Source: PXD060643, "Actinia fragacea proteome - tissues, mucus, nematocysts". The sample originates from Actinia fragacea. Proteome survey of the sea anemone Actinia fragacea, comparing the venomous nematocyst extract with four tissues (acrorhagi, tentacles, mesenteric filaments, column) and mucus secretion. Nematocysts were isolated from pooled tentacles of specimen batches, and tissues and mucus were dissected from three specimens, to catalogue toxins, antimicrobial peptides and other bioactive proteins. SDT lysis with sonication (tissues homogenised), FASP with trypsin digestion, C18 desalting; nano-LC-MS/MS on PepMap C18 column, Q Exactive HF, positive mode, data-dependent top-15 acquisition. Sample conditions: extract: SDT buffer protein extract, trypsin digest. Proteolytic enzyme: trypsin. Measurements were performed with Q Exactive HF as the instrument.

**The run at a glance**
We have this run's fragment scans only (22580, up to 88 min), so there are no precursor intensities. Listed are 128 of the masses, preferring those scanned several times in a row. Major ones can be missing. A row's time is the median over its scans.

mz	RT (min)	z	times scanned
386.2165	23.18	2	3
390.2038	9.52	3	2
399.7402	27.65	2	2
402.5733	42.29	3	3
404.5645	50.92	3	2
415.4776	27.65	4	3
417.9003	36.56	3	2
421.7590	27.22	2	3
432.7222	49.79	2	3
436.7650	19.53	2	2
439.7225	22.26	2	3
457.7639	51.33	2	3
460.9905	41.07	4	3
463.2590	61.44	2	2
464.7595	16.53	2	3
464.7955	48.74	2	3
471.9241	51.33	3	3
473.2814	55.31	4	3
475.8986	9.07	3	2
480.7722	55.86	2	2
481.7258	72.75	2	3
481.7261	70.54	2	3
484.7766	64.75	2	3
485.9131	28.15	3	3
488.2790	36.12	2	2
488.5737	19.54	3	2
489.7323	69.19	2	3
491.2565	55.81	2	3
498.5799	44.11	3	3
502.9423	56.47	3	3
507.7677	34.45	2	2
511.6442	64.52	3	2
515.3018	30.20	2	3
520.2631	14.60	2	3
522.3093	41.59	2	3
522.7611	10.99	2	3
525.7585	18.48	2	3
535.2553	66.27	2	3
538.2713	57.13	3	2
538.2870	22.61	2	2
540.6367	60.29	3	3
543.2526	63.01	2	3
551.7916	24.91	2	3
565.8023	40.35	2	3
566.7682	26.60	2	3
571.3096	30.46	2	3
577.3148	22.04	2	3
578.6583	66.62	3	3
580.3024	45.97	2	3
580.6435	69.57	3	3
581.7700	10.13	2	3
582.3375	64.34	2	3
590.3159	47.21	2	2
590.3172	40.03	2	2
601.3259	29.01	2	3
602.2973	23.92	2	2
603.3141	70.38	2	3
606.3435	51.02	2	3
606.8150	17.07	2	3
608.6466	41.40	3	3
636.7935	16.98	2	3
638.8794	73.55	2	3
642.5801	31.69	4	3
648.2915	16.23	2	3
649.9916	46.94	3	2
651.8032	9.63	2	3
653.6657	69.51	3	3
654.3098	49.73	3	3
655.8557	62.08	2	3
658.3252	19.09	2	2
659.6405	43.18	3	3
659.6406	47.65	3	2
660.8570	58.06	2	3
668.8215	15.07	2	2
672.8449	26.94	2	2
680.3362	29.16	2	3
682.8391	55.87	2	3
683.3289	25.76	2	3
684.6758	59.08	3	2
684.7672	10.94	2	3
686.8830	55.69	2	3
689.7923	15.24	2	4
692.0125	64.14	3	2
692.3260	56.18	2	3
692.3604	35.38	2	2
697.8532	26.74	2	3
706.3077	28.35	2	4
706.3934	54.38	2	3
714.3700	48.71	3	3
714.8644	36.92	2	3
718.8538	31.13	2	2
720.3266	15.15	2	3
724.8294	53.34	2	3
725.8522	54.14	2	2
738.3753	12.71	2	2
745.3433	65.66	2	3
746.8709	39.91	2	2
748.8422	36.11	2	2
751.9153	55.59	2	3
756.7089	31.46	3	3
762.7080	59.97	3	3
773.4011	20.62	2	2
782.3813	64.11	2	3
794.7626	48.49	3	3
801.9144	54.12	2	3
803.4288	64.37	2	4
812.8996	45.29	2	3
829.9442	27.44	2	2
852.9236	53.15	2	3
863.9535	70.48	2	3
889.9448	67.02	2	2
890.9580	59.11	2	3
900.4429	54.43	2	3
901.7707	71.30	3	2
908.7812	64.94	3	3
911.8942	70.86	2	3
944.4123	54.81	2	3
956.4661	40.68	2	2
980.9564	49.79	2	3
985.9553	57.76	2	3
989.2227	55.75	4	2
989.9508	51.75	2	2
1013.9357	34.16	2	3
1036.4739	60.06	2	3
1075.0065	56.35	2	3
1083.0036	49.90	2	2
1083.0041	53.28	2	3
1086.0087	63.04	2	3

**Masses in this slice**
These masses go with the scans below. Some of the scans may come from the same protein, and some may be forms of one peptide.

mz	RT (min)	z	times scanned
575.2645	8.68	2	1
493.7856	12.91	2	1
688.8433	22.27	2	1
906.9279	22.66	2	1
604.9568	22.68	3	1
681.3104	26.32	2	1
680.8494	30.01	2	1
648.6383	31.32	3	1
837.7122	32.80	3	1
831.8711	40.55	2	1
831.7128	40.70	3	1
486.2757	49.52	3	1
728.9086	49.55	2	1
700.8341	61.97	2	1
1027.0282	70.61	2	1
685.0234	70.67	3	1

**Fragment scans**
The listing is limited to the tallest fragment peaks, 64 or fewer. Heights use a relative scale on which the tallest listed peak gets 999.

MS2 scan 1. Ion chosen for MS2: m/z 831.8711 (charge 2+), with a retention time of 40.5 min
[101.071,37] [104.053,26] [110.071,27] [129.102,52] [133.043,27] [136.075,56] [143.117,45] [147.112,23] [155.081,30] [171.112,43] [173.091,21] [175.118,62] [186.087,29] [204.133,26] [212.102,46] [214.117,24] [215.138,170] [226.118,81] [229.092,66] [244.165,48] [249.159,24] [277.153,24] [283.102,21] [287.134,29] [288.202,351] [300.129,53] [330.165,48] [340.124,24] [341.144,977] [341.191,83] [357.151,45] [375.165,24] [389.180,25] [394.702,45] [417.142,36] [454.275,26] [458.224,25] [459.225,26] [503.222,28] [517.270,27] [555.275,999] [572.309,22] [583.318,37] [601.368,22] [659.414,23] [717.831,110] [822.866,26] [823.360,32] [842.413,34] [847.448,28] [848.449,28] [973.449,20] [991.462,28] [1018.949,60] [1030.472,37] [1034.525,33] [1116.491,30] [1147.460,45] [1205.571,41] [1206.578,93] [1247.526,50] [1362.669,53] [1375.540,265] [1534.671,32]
Fragment ions:
y1 +K	147.112
y2 +G	204.133
y3 +H	341.191
y4 +I	454.275
y5 +E	583.318
y7 +C[+57.0215]V	842.413
y8 +M	973.449
y9 +G	1030.472
y11 +GC[+57.0215]	1247.526
y14 +SSL	1534.671
y1-18	129.102
a1	101.071
p-18^2+	822.866
p-17^2+	823.360
imm. M	104.053
imm. H	110.071
imm. C(cam)	133.043
Sequence: QSSLGC[+57.0215]GMC[+57.0215]VEIHGK
Match confidence: very likely
From: Uncharacterized protein LOC116306272 (LOC116306272, A0A6P8IXM4, Actinia tenebrosa)

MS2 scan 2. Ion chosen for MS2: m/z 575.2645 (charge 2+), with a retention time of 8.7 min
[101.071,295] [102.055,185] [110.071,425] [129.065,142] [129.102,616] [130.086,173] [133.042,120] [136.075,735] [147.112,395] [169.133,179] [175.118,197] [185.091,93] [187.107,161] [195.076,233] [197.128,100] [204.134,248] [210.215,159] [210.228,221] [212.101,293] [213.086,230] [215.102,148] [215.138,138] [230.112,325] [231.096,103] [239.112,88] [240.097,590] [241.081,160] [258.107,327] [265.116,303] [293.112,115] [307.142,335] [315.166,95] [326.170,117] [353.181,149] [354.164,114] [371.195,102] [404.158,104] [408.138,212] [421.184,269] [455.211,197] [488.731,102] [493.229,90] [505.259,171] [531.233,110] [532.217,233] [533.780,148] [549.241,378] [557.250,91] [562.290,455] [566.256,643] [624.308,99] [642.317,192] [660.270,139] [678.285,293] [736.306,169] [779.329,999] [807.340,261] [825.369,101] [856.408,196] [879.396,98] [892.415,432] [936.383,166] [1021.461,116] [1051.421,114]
Fragment ions:
y1 +K	147.112
y2 +C[+57.0215]	307.142
y3 +N	421.184
y4 +Q	549.241
y5 +E	678.285
y6 +T	779.329
y7 +I	892.415
y8 +E	1021.461
b2 +QE	258.107
b3 +I	371.195
y1-18	129.102
y1-17	130.086
y3-17	404.158
y4-18	531.233
y4-17	532.217
y5-18	660.270
b2-18	240.097
b2-17	241.081
b3-18	353.181
b3-17	354.164
b4-17	455.211
b7-18	825.369
a1	101.071
a2	230.112
p-18^2+	566.256
internal-IT-18	197.128
internal-TE-18	213.086
internal-IT	215.138
internal-TE	231.096
imm. E	102.055
imm. C(cam)	133.042
Sequence: QEITEQNC[+57.0215]K
Match confidence: near certain
From: Centrosomal protein of 164 kDa-like (LOC116293618, A0A6P8HMI9, Actinia tenebrosa)

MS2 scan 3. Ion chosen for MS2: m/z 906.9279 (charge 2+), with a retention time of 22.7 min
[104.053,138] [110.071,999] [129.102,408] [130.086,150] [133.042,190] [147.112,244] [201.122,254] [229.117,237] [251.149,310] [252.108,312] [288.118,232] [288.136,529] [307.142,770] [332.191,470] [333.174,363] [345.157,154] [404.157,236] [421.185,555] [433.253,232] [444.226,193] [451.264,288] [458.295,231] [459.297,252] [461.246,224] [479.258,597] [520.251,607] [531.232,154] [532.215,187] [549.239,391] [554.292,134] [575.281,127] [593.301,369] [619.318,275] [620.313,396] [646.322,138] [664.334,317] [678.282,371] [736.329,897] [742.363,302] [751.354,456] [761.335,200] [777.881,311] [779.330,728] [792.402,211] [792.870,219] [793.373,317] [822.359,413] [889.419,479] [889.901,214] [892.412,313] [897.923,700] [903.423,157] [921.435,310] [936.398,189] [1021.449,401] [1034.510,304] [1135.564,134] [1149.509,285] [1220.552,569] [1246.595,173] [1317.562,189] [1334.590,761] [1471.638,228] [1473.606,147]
Relative to scan 2, the neutral mass is about 663.33 Da heavier. Shared peaks include that scan's y1, y2, y3, y4, y5, y6, y7 and y8. Moved by the same mass: scan 2's b2 to 921.435 (b8 here), b3 to 1034.510 (b9 here).
Fragment ions:
y1 +K	147.112
y2 +C[+57.0215]	307.142
y3 +N	421.185
y4 +Q	549.239
y5 +E	678.282
y6 +T	779.330
y7 +I	892.412
y8 +E	1021.449
y9 +Q	1149.509
y10 +A	1220.552
y11 +N	1334.590
y12 +H	1471.638
y12^2+	736.329
y13^2+ +L	792.870
b2 +EV	229.117
b4 +LH	479.258
b5 +N	593.301
b6 +A	664.334
b7 +Q	792.402
b8 +E	921.435
b9 +I	1034.510
b10 +T	1135.564
y1-18	129.102
y1-17	130.086
y3-17	404.157
y4-18	531.232
y4-17	532.215
y11-17	1317.562
b4-18	461.246
b5-18	575.281
b6-18	646.322
b8-18	903.423
b11-18	1246.595
a2	201.122
a4	451.264
p-18^2+	897.923
internal-LH	251.149
internal-HN	252.108
imm. H	110.071
imm. C(cam)	133.042
y13^2+ 13C	793.373
Sequence: EVLHNAQEITEQNC[+57.0215]K
Match confidence: near certain
From: Centrosomal protein of 164 kDa-like (LOC116293618, A0A6P8HMI9, Actinia tenebrosa)

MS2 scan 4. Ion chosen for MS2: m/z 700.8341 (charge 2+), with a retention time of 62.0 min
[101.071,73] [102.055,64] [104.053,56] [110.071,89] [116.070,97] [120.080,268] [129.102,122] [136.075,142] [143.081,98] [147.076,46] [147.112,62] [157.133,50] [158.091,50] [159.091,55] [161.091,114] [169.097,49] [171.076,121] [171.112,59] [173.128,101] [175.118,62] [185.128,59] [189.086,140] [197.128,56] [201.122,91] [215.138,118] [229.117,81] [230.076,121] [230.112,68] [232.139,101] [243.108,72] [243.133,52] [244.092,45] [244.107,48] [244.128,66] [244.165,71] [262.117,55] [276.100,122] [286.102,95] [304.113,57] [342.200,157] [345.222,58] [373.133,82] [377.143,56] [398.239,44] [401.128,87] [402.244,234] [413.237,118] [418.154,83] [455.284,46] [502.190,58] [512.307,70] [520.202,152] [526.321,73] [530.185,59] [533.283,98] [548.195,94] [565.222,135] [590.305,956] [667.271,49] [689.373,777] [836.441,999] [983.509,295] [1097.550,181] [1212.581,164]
Fragment ions:
y1 +R	175.118
y2 +G	232.139
y3 +L	345.222
y4 +G	402.244
y5 +M	533.283
y6 +G	590.305
y7 +V	689.373
y8 +F	836.441
y9 +F	983.509
y10 +N	1097.550
y11 +D	1212.581
b2 +ST	189.086
b3 +D	304.113
b4 +N	418.154
b5 +F	565.222
y1-17	158.091
b2-18	171.076
b3-18	286.102
b4-17	401.128
b5-17	548.195
a2	161.091
internal-GL	171.112
internal-DN	230.076
internal-NF	262.117
internal-DNF	377.143
imm. M	104.053
imm. F	120.080
Sequence: STDNFFVGMGLGR
Match confidence: near certain
From: Uncharacterized protein LOC116306272 (LOC116306272, A0A6P8IXM4, Actinia tenebrosa)

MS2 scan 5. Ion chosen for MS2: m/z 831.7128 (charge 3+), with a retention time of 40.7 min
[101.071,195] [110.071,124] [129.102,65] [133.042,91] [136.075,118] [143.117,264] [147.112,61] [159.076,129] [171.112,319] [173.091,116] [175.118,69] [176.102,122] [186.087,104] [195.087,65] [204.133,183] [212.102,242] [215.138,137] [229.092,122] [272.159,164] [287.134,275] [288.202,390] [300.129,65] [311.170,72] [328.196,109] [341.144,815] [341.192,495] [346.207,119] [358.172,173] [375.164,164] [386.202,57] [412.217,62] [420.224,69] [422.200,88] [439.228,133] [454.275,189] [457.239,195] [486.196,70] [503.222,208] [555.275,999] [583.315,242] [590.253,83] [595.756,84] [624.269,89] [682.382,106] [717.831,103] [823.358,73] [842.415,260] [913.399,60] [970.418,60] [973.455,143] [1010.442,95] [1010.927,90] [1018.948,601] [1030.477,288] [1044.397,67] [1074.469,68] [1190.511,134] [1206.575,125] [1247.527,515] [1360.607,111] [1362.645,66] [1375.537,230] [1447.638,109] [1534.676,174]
Against scan 1, the neutral mass is about 830.39 Da heavier. Shared peaks include scan 1's y3, y4, y5, y7, y8, y9, y11 and y14.
Fragment ions:
y1 +K	147.112
y2 +G	204.133
y3 +H	341.192
y4 +I	454.275
y5 +E	583.315
y6 +V	682.382
y7 +C[+57.0215]	842.415
y8 +M	973.455
y9 +G	1030.477
y10 +C[+57.0215]	1190.511
y10^2+	595.756
y11 +G	1247.527
y11^2+	624.269
y12 +L	1360.607
y13 +S	1447.638
y14 +S	1534.676
y16^2+ +YQ	913.399
y17^2+ +N	970.418
y18^2+ +P	1018.948
b2 +VA	171.112
b3 +T	272.159
b5 +GQ	457.239
y1-18	129.102
y15-17^2+	823.358
y18-17^2+	1010.442
y19-17^2+	1074.469
b4-18	311.170
b5-18	439.228
a2	143.117
internal-TG	159.076
internal-AT	173.091
internal-GQ	186.087
internal-HG	195.087
internal-PN	212.102
internal-TGQ	287.134
internal-ATGQ	358.172
internal-PNY	375.164
internal-QPNY	503.222
internal-PNYQS	590.253
imm. Q	101.071
imm. H	110.071
imm. C(cam)	133.042
imm. Y	136.075
Sequence: VATGQPNYQSSLGC[+57.0215]GMC[+57.0215]VEIHGK
Match confidence: near certain
From: Uncharacterized protein LOC116306272 (LOC116306272, A0A6P8IXM4, Actinia tenebrosa)

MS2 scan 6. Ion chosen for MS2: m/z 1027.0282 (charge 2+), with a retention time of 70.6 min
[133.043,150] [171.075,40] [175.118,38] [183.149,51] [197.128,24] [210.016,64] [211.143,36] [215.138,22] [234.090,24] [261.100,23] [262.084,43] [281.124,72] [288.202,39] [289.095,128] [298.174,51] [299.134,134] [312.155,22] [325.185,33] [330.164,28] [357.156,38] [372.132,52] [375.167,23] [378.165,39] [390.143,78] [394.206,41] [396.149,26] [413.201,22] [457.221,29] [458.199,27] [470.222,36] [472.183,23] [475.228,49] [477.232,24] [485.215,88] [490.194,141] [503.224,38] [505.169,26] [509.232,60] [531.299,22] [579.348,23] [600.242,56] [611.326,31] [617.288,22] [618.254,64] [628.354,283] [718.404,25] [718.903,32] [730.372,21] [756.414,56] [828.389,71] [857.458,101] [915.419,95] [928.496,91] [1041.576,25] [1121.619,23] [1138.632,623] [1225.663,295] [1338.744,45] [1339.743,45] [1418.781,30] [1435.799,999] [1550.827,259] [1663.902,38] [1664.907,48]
Fragment ions:
y1 +R	175.118
y2 +I	288.202
y4 +GW	531.299
y5 +P	628.354
y6 +Q	756.414
y7 +T	857.458
y8 +A	928.496
y9 +L	1041.576
y10 +P	1138.632
y11 +S	1225.663
y12 +L	1338.744
y13 +P	1435.799
y13^2+	718.404
y14 +D	1550.827
y15 +L	1663.902
b3 +GAC[+57.0215]	289.095
b4 +T	390.143
b5 +L	503.224
b6 +D	618.254
b8 +PL	828.389
b9 +S	915.419
y5-17	611.326
y13-17	1418.781
b4-18	372.132
b5-18	485.215
b6-18	600.242
a3	261.100
a5	475.228
internal-PL-28	183.149
internal-TL-18	197.128
internal-PL	211.143
internal-TL	215.138
internal-C[+57.0215]T-28	234.090
internal-C[+57.0215]T	262.084
internal-PLS	298.174
internal-TLD-18	312.155
internal-TLD	330.164
internal-C[+57.0215]TL-18	357.156
internal-C[+57.0215]TL	375.167
internal-DPLS	413.201
internal-C[+57.0215]TLD	490.194
internal-PLSPLA	579.348
imm. C(cam)	133.043
y13^2+ 13C	718.903
y12 13C	1339.743
y15 13C	1664.907
Sequence: GAC[+57.0215]TLDPLSPLATQPGWIR
Match confidence: near certain
From: Uncharacterized protein LOC116306272 (LOC116306272, A0A6P8IXM4, Actinia tenebrosa)

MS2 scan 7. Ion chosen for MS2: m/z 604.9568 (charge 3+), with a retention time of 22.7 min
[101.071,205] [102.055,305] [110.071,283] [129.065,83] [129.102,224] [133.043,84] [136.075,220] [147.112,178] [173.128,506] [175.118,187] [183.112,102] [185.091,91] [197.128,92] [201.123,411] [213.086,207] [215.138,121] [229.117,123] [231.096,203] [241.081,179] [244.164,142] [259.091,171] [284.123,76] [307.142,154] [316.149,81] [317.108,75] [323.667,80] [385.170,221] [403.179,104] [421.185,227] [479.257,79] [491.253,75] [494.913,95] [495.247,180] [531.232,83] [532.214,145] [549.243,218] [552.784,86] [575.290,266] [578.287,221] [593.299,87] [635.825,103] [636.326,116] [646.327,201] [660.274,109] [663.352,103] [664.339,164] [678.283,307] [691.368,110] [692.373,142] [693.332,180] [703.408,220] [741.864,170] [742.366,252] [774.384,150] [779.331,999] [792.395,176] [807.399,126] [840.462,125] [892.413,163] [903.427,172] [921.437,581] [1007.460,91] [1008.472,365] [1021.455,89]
Same neutral mass as scan 3, in a different charge state and at about the same time. Recurring here: that scan's y1, y2, y3, y4, y5, y6, y7 and y8.
Fragment ions:
y1 +K	147.112
y2 +C[+57.0215]	307.142
y3 +N	421.185
y4 +Q	549.243
y5 +E	678.283
y6 +T	779.331
y7 +I	892.413
y8 +E	1021.455
b2 +EV	229.117
b4 +LH	479.257
b5 +N	593.299
b6 +A	664.339
b7 +Q	792.395
b8 +E	921.437
y1-18	129.102
y4-18	531.232
y4-17	532.214
y5-18	660.274
b5-18	575.290
b6-18	646.327
b6-18^2+	323.667
b7-18	774.384
b8-18	903.427
a1	102.055
a2	201.123
internal-IT-18	197.128
internal-TE-18	213.086
internal-IT	215.138
internal-TE	231.096
imm. Q	101.071
imm. H	110.071
imm. C(cam)	133.043
Sequence: EVLHNAQEITEQNC[+57.0215]K
Match confidence: near certain
From: Centrosomal protein of 164 kDa-like (LOC116293618, A0A6P8HMI9, Actinia tenebrosa)

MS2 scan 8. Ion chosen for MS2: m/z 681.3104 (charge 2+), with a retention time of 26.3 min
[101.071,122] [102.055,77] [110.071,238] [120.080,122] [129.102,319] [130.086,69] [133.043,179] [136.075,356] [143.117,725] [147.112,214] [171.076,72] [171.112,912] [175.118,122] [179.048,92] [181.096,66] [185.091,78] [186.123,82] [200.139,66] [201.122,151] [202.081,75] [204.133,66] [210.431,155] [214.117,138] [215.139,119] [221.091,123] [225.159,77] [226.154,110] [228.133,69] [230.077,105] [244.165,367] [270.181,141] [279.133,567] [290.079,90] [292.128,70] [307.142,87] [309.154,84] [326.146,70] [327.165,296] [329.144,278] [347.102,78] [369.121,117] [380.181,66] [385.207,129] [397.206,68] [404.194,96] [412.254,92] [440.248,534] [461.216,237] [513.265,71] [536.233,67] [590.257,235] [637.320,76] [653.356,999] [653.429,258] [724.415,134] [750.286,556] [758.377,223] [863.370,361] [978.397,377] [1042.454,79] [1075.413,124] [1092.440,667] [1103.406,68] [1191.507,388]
Fragment ions:
y1 +K	147.112
y2 +P	244.165
y3 +C[+57.0215]	404.194
y4 +G	461.216
y5 +E	590.257
y6 +C[+57.0215]	750.286
y7 +L	863.370
y8 +D	978.397
y9 +N	1092.440
y10 +V	1191.507
b2 +AV	171.112
b3 +V	270.181
y1-18	129.102
y1-17	130.086
y2-18	226.154
y9-17	1075.413
a2	143.117
internal-VN-28	186.123
internal-ND-28	202.081
internal-VN	214.117
internal-ND	230.077
internal-C[+57.0215]E	290.079
internal-VND	329.144
internal-C[+57.0215]EG	347.102
imm. E	102.055
imm. C(cam)	133.043
Sequence: AVVNDLC[+57.0215]EGC[+57.0215]PK
Match confidence: near certain
From: Uncharacterized protein LOC116306272 (LOC116306272, A0A6P8IXM4, Actinia tenebrosa)

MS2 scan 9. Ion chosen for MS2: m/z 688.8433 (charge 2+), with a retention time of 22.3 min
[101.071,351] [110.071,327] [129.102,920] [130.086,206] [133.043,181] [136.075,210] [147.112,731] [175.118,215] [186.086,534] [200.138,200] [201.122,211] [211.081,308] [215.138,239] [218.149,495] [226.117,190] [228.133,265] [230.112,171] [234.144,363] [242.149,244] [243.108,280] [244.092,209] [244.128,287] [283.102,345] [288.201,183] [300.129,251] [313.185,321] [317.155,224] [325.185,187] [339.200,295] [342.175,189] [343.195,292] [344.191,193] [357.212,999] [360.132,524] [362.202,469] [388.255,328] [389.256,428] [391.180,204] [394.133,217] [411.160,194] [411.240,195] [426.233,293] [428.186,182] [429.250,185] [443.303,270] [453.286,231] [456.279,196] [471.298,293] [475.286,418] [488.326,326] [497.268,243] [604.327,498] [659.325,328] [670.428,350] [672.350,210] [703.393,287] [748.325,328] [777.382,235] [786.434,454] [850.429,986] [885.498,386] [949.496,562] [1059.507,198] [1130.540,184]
Fragment ions:
y1 +K	147.112
y2 +S	234.144
y3 +Q	362.202
y4 +I	475.286
y5 +E	604.327
y6 +V	703.393
y7 +M[+15.9949]	850.429
y8 +V	949.496
b2 +AN	186.086
b3 +N	300.129
b4 +Q	428.186
y1-18	129.102
y1-17	130.086
y3-18	344.191
y6-18^2+	343.195
y7-64	786.434
y8-64	885.498
b3-17	283.102
b4-17	411.160
internal-NQV	342.175
imm. Q	101.071
Sequence: ANNQVM[+15.9949]VEIQSK
Match confidence: near certain
From: Centrosomal protein of 164 kDa-like (LOC116293618, A0A6P8HMI9, Actinia tenebrosa)

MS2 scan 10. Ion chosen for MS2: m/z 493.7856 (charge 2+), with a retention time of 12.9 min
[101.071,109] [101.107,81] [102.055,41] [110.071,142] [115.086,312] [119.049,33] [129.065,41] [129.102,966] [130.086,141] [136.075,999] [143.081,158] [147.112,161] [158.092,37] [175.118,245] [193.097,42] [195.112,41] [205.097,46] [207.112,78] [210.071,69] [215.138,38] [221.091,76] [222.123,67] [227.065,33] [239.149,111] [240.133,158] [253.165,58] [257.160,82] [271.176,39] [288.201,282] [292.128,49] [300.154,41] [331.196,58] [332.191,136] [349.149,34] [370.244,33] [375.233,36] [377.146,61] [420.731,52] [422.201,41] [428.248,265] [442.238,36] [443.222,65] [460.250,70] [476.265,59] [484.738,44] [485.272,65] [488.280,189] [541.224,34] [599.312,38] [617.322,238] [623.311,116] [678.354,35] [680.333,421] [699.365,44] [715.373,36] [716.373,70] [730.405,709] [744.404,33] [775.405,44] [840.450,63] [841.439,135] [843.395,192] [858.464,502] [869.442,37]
Fragment ions:
y1 +R	175.118
y2 +I	288.201
y4 +AE	488.280
y5 +E	617.322
y6 +L	730.405
y7 +Q	858.464
b2 +KQ	257.160
b3 +L	370.244
b6 +EAE	699.365
y1-17	158.092
y2-17	271.176
y5-18	599.312
y7-18	840.450
y7-17	841.439
y7-18^2+	420.731
b2-18	239.149
b2-17	240.133
a1	101.107
p-17^2+	485.272
imm. Q	101.071
imm. E	102.055
Sequence: KQLEAEIR
Match confidence: very likely
From: Centrosomal protein of 164 kDa-like (LOC116293618, A0A6P8HMI9, Actinia tenebrosa)
Looks chimeric with: AAYGYQGQK, charge 2, m/z 493.24; its peaks: b2 143.081, y1 147.112, y3 332.191, y4 460.250, y5 623.311, y6 680.333, y7 843.395

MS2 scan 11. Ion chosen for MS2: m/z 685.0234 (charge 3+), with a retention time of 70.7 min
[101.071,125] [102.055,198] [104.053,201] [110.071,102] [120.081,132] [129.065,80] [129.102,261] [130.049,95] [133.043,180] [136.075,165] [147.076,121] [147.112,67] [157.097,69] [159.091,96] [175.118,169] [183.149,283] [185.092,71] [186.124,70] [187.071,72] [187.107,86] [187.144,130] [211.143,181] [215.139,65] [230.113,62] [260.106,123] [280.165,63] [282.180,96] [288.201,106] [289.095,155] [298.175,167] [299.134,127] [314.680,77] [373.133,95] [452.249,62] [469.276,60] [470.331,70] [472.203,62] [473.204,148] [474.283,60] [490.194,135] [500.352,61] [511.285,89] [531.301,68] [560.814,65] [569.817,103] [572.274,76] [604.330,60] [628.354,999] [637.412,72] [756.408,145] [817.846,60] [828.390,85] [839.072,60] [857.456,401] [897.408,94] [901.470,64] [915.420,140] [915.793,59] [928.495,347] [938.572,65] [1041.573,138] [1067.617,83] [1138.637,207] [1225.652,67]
Same neutral mass as scan 6, at another charge and at about the same time. Shared peaks include scan 6's y4, y5, y6, y7, y8, y9, y10 and y11.
Fragment ions:
y1 +R	175.118
y2 +I	288.201
y3 +W	474.283
y4 +G	531.301
y5 +P	628.354
y5^2+	314.680
y6 +Q	756.408
y7 +T	857.456
y8 +A	928.495
y9 +L	1041.573
y10 +P	1138.637
y10^2+	569.817
y11 +S	1225.652
b2 +GA	129.065
b3 +C[+57.0215]	289.095
b8	828.390
b9 +S	915.420
y10-18^2+	560.814
y11-18^2+	604.330
b9-18	897.408
a2	101.071
internal-SP-28	157.097
internal-PL-28	183.149
internal-SP	185.092
internal-TL-28	187.144
internal-PL	211.143
internal-TL	215.139
internal-TQ	230.113
internal-PLS-18	280.165
internal-PLA	282.180
internal-PLS	298.175
internal-C[+57.0215]TLD	490.194
internal-PLATQ	511.285
imm. C(cam)	133.043
imm. W	159.091
Sequence: GAC[+57.0215]TLDPLSPLATQPGWIR
Match confidence: near certain
From: Uncharacterized protein LOC116306272 (LOC116306272, A0A6P8IXM4, Actinia tenebrosa)

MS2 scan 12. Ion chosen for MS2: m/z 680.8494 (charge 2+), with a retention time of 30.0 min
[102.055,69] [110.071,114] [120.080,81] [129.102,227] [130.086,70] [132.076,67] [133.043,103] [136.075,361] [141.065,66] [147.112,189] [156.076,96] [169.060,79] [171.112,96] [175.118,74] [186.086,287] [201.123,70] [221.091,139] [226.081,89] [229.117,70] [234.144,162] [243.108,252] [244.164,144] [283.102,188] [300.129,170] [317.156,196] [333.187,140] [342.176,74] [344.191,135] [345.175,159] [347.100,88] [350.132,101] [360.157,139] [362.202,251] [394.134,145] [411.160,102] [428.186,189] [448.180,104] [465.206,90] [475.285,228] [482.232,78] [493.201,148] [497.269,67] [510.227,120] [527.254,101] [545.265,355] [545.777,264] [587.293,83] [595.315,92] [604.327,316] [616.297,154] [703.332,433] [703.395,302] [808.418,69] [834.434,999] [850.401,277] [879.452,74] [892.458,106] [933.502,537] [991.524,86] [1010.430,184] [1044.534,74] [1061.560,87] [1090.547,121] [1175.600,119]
Compared with scan 9, the neutral mass is about 15.99 Da lighter. Shared peaks include scan 9's b3, b4, y1, y2, y3, y4, y5 and y6. Moved by the same mass: that scan's y7 to 834.434, y8 to 933.502.
Fragment ions:
y1 +K	147.112
y2 +S	234.144
y3 +Q	362.202
y4 +I	475.285
y5 +E	604.327
y6 +V	703.395
y7 +M	834.434
y8 +V	933.502
y9 +Q	1061.560
y10 +N	1175.600
b2 +AN	186.086
b3 +N	300.129
b4 +Q	428.186
b5 +V	527.254
y1-18	129.102
y1-17	130.086
y3-18	344.191
y3-17	345.175
y9-17	1044.534
b2-17	169.060
b3-17	283.102
b4-17	411.160
b5-17	510.227
internal-VE-28	201.123
internal-VE	229.117
internal-NQ	243.108
internal-NQV	342.176
internal-MVE	360.157
imm. E	102.055
Sequence: ANNQVMVEIQSK
Match confidence: near certain
From: Centrosomal protein of 164 kDa-like (LOC116293618, A0A6P8HMI9, Actinia tenebrosa)

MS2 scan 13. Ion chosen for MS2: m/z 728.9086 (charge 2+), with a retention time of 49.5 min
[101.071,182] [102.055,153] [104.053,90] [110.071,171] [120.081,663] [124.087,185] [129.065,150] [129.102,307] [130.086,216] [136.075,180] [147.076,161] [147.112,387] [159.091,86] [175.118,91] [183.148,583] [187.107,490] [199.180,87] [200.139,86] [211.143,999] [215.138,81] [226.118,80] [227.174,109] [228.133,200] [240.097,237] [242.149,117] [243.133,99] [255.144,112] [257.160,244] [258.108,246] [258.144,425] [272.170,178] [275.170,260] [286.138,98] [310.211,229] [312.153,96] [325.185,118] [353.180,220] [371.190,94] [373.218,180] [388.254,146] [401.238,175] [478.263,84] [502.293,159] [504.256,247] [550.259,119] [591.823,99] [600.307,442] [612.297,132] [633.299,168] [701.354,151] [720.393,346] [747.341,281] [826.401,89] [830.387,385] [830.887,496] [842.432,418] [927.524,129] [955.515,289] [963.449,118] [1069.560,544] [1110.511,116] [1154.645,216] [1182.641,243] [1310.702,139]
Fragment ions:
y1 +K	147.112
y2 +Q	275.170
y3 +L	388.254
y4 +N	502.293
b5	600.307
b7 +EI	842.432
b8 +L	955.515
b8^2+	478.263
b9 +N	1069.560
b10 +L	1182.641
b10^2+	591.823
b11 +Q	1310.702
y1-18	129.102
y1-17	130.086
y2-18	257.160
y2-17	258.144
a8	927.524
a10	1154.645
p-17^2+	720.393
imm. Q	101.071
imm. E	102.055
Sequence: RNTLDEILNLQK
Match confidence: near certain
From: Centrosomal protein of 164 kDa-like (LOC116293618, A0A6P8HMI9, Actinia tenebrosa)

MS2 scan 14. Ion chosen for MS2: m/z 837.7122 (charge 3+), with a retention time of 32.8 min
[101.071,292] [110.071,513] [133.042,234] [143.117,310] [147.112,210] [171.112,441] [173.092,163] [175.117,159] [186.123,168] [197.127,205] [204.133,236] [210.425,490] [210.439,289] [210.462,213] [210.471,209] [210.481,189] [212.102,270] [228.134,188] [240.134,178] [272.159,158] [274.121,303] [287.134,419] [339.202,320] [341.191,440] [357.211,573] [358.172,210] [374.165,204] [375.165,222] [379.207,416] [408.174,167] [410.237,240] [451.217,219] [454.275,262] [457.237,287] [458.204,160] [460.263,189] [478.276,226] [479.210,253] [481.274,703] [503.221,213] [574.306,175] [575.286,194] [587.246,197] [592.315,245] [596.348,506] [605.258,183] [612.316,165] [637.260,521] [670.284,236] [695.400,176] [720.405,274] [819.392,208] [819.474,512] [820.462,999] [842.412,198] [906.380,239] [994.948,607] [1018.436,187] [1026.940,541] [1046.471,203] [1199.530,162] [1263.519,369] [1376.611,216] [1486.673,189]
Fragment ions:
y1 +K	147.112
y2 +G	204.133
y3 +H	341.191
y4 +I	454.275
y7 +C[+57.0215]VE	842.412
y11	1263.519
y12 +L	1376.611
y18^2+	1026.940
b2 +VA	171.112
b3 +T	272.159
b5 +GQ	457.237
y2-18	186.123
y11-64	1199.530
y14-64	1486.673
y18-64^2+	994.948
y18-17^2+	1018.436
a2	143.117
internal-TGQ	287.134
internal-ATGQ	358.172
internal-PNY	375.165
internal-QPNY	503.221
imm. Q	101.071
imm. H	110.071
imm. C(cam)	133.042
Sequence: VATGQPNYQSSLGC[+57.0215]GM[+15.9949]C[+57.0215]VEIHGK selected as M+2
Match confidence: very likely
From: Uncharacterized protein LOC116306272 (LOC116306272, A0A6P8IXM4, Actinia tenebrosa)

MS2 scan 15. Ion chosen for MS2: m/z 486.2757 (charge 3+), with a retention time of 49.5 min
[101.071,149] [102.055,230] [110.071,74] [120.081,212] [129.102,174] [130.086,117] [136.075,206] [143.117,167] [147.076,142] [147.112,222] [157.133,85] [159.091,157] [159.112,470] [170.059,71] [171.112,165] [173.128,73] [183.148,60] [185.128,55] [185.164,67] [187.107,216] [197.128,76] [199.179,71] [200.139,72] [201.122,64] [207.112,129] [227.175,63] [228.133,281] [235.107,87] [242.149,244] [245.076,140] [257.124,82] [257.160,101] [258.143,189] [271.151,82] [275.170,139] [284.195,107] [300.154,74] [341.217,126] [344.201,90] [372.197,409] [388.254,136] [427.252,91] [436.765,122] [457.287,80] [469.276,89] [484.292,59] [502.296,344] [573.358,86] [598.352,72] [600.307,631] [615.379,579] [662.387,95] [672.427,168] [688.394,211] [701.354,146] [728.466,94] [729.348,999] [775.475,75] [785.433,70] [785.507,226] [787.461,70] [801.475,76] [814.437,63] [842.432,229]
Same neutral mass as scan 13, in a different charge state and at about the same time. Recurring here: that scan's b5, b7, y1, y2, y3 and y4.
Fragment ions:
y1 +K	147.112
y2 +Q	275.170
y3 +L	388.254
y4 +N	502.296
y5 +L	615.379
y6 +I	728.466
b2 +RN	271.151
b3 +T	372.197
b5 +LD	600.307
b6 +E	729.348
b7 +I	842.432
y1-18	129.102
y1-17	130.086
y2-18	257.160
y2-17	258.143
y5-17	598.352
a3	344.201
a6	701.354
a7	814.437
internal-IL-28	199.179
internal-LN-28	200.139
internal-IL	227.175
internal-LN	228.133
internal-LQ	242.149
internal-DE	245.076
internal-ILN	341.217
internal-LNLQ	469.276
imm. Q	101.071
imm. E	102.055
Sequence: RNTLDEILNLQK
Match confidence: near certain
From: Centrosomal protein of 164 kDa-like (LOC116293618, A0A6P8HMI9, Actinia tenebrosa)

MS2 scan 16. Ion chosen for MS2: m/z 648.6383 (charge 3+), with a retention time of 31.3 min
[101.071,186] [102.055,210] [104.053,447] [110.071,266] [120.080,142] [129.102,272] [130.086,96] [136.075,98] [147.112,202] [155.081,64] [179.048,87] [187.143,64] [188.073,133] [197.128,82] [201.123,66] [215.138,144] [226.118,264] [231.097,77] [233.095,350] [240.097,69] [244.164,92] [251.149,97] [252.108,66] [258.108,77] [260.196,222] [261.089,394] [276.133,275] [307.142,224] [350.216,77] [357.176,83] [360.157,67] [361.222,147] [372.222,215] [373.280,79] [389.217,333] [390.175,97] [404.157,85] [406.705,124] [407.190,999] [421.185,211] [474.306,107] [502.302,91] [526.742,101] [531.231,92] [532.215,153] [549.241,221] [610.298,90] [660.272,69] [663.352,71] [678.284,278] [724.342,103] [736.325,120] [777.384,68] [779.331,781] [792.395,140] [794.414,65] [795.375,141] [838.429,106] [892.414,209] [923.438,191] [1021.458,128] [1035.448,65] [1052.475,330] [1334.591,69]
Relative to scan 7, the neutral mass is about 131.04 Da heavier. Recurring here: that scan's y1, y2, y3, y4, y5, y6, y7 and y8. Shifted by that mass: that scan's b2 to 360.157 (b3 here), b4 to 610.298 (b5 here), b5 to 724.342 (b6 here), b6 to 795.375 (b7 here), b7 to 923.438 (b8 here).
Fragment ions:
y1 +K	147.112
y2 +C[+57.0215]	307.142
y3 +N	421.185
y4 +Q	549.241
y5 +E	678.284
y6 +T	779.331
y7 +I	892.414
y8 +E	1021.458
y11 +NAQ	1334.591
y12^2+ +H	736.325
b2 +ME	261.089
b3 +V	360.157
b5 +LH	610.298
b6 +N	724.342
b7 +A	795.375
b8 +Q	923.438
b9 +E	1052.475
b9^2+	526.742
y1-18	129.102
y1-17	130.086
y3-17	404.157
y4-18	531.231
y4-17	532.215
y5-18	660.272
b9-17	1035.448
a2	233.095
internal-IT-28	187.143
internal-IT-18	197.128
internal-IT	215.138
internal-TE	231.097
internal-QE-18	240.097
internal-LH	251.149
internal-HN	252.108
internal-QE	258.108
internal-VLH	350.216
imm. Q	101.071
imm. E	102.055
imm. M	104.053
imm. H	110.071
Sequence: MEVLHNAQEITEQNC[+57.0215]K
Match confidence: near certain
From: Centrosomal protein of 164 kDa-like (LOC116293618, A0A6P8HMI9, Actinia tenebrosa)

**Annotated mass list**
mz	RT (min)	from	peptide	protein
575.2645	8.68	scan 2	QEITEQNC[+57.0215]K	Centrosomal protein of 164 kDa-like (A0A6P8HMI9)
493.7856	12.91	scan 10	KQLEAEIR	Centrosomal protein of 164 kDa-like (A0A6P8HMI9)
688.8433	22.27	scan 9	ANNQVM[+15.9949]VEIQSK	Centrosomal protein of 164 kDa-like (A0A6P8HMI9)
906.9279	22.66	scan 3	EVLHNAQEITEQNC[+57.0215]K	Centrosomal protein of 164 kDa-like (A0A6P8HMI9)
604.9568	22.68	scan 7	EVLHNAQEITEQNC[+57.0215]K	Centrosomal protein of 164 kDa-like (A0A6P8HMI9)
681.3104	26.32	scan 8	AVVNDLC[+57.0215]EGC[+57.0215]PK	Uncharacterized protein LOC116306272 (A0A6P8IXM4)
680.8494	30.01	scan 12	ANNQVMVEIQSK	Centrosomal protein of 164 kDa-like (A0A6P8HMI9)
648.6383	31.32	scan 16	MEVLHNAQEITEQNC[+57.0215]K	Centrosomal protein of 164 kDa-like (A0A6P8HMI9)
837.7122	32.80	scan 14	VATGQPNYQSSLGC[+57.0215]GM[+15.9949]C[+57.0215]VEIHGK selected as M+2	Uncharacterized protein LOC116306272 (A0A6P8IXM4)
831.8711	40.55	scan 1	QSSLGC[+57.0215]GMC[+57.0215]VEIHGK	Uncharacterized protein LOC116306272 (A0A6P8IXM4)
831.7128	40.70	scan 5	VATGQPNYQSSLGC[+57.0215]GMC[+57.0215]VEIHGK	Uncharacterized protein LOC116306272 (A0A6P8IXM4)
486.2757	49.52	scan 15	RNTLDEILNLQK	Centrosomal protein of 164 kDa-like (A0A6P8HMI9)
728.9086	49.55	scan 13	RNTLDEILNLQK	Centrosomal protein of 164 kDa-like (A0A6P8HMI9)
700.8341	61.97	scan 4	STDNFFVGMGLGR	Uncharacterized protein LOC116306272 (A0A6P8IXM4)
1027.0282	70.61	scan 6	GAC[+57.0215]TLDPLSPLATQPGWIR	Uncharacterized protein LOC116306272 (A0A6P8IXM4)
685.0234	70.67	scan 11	GAC[+57.0215]TLDPLSPLATQPGWIR	Uncharacterized protein LOC116306272 (A0A6P8IXM4)

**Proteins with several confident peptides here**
- Scans 1, 4, 5, 6, 8, 11 and 14: 5 peptides of Uncharacterized protein LOC116306272 (LOC116306272, A0A6P8IXM4, Actinia tenebrosa). These scans cover residues 57-98, 113-124 and 197-209 of its 376 residues.
- Scans 2, 3, 7, 9, 10, 12, 13, 15 and 16: 6 peptides of Centrosomal protein of 164 kDa-like (LOC116293618, A0A6P8HMI9, Actinia tenebrosa). These scans cover residues 51-58, 129-140, 176-191 and 230-241 of its 294 residues.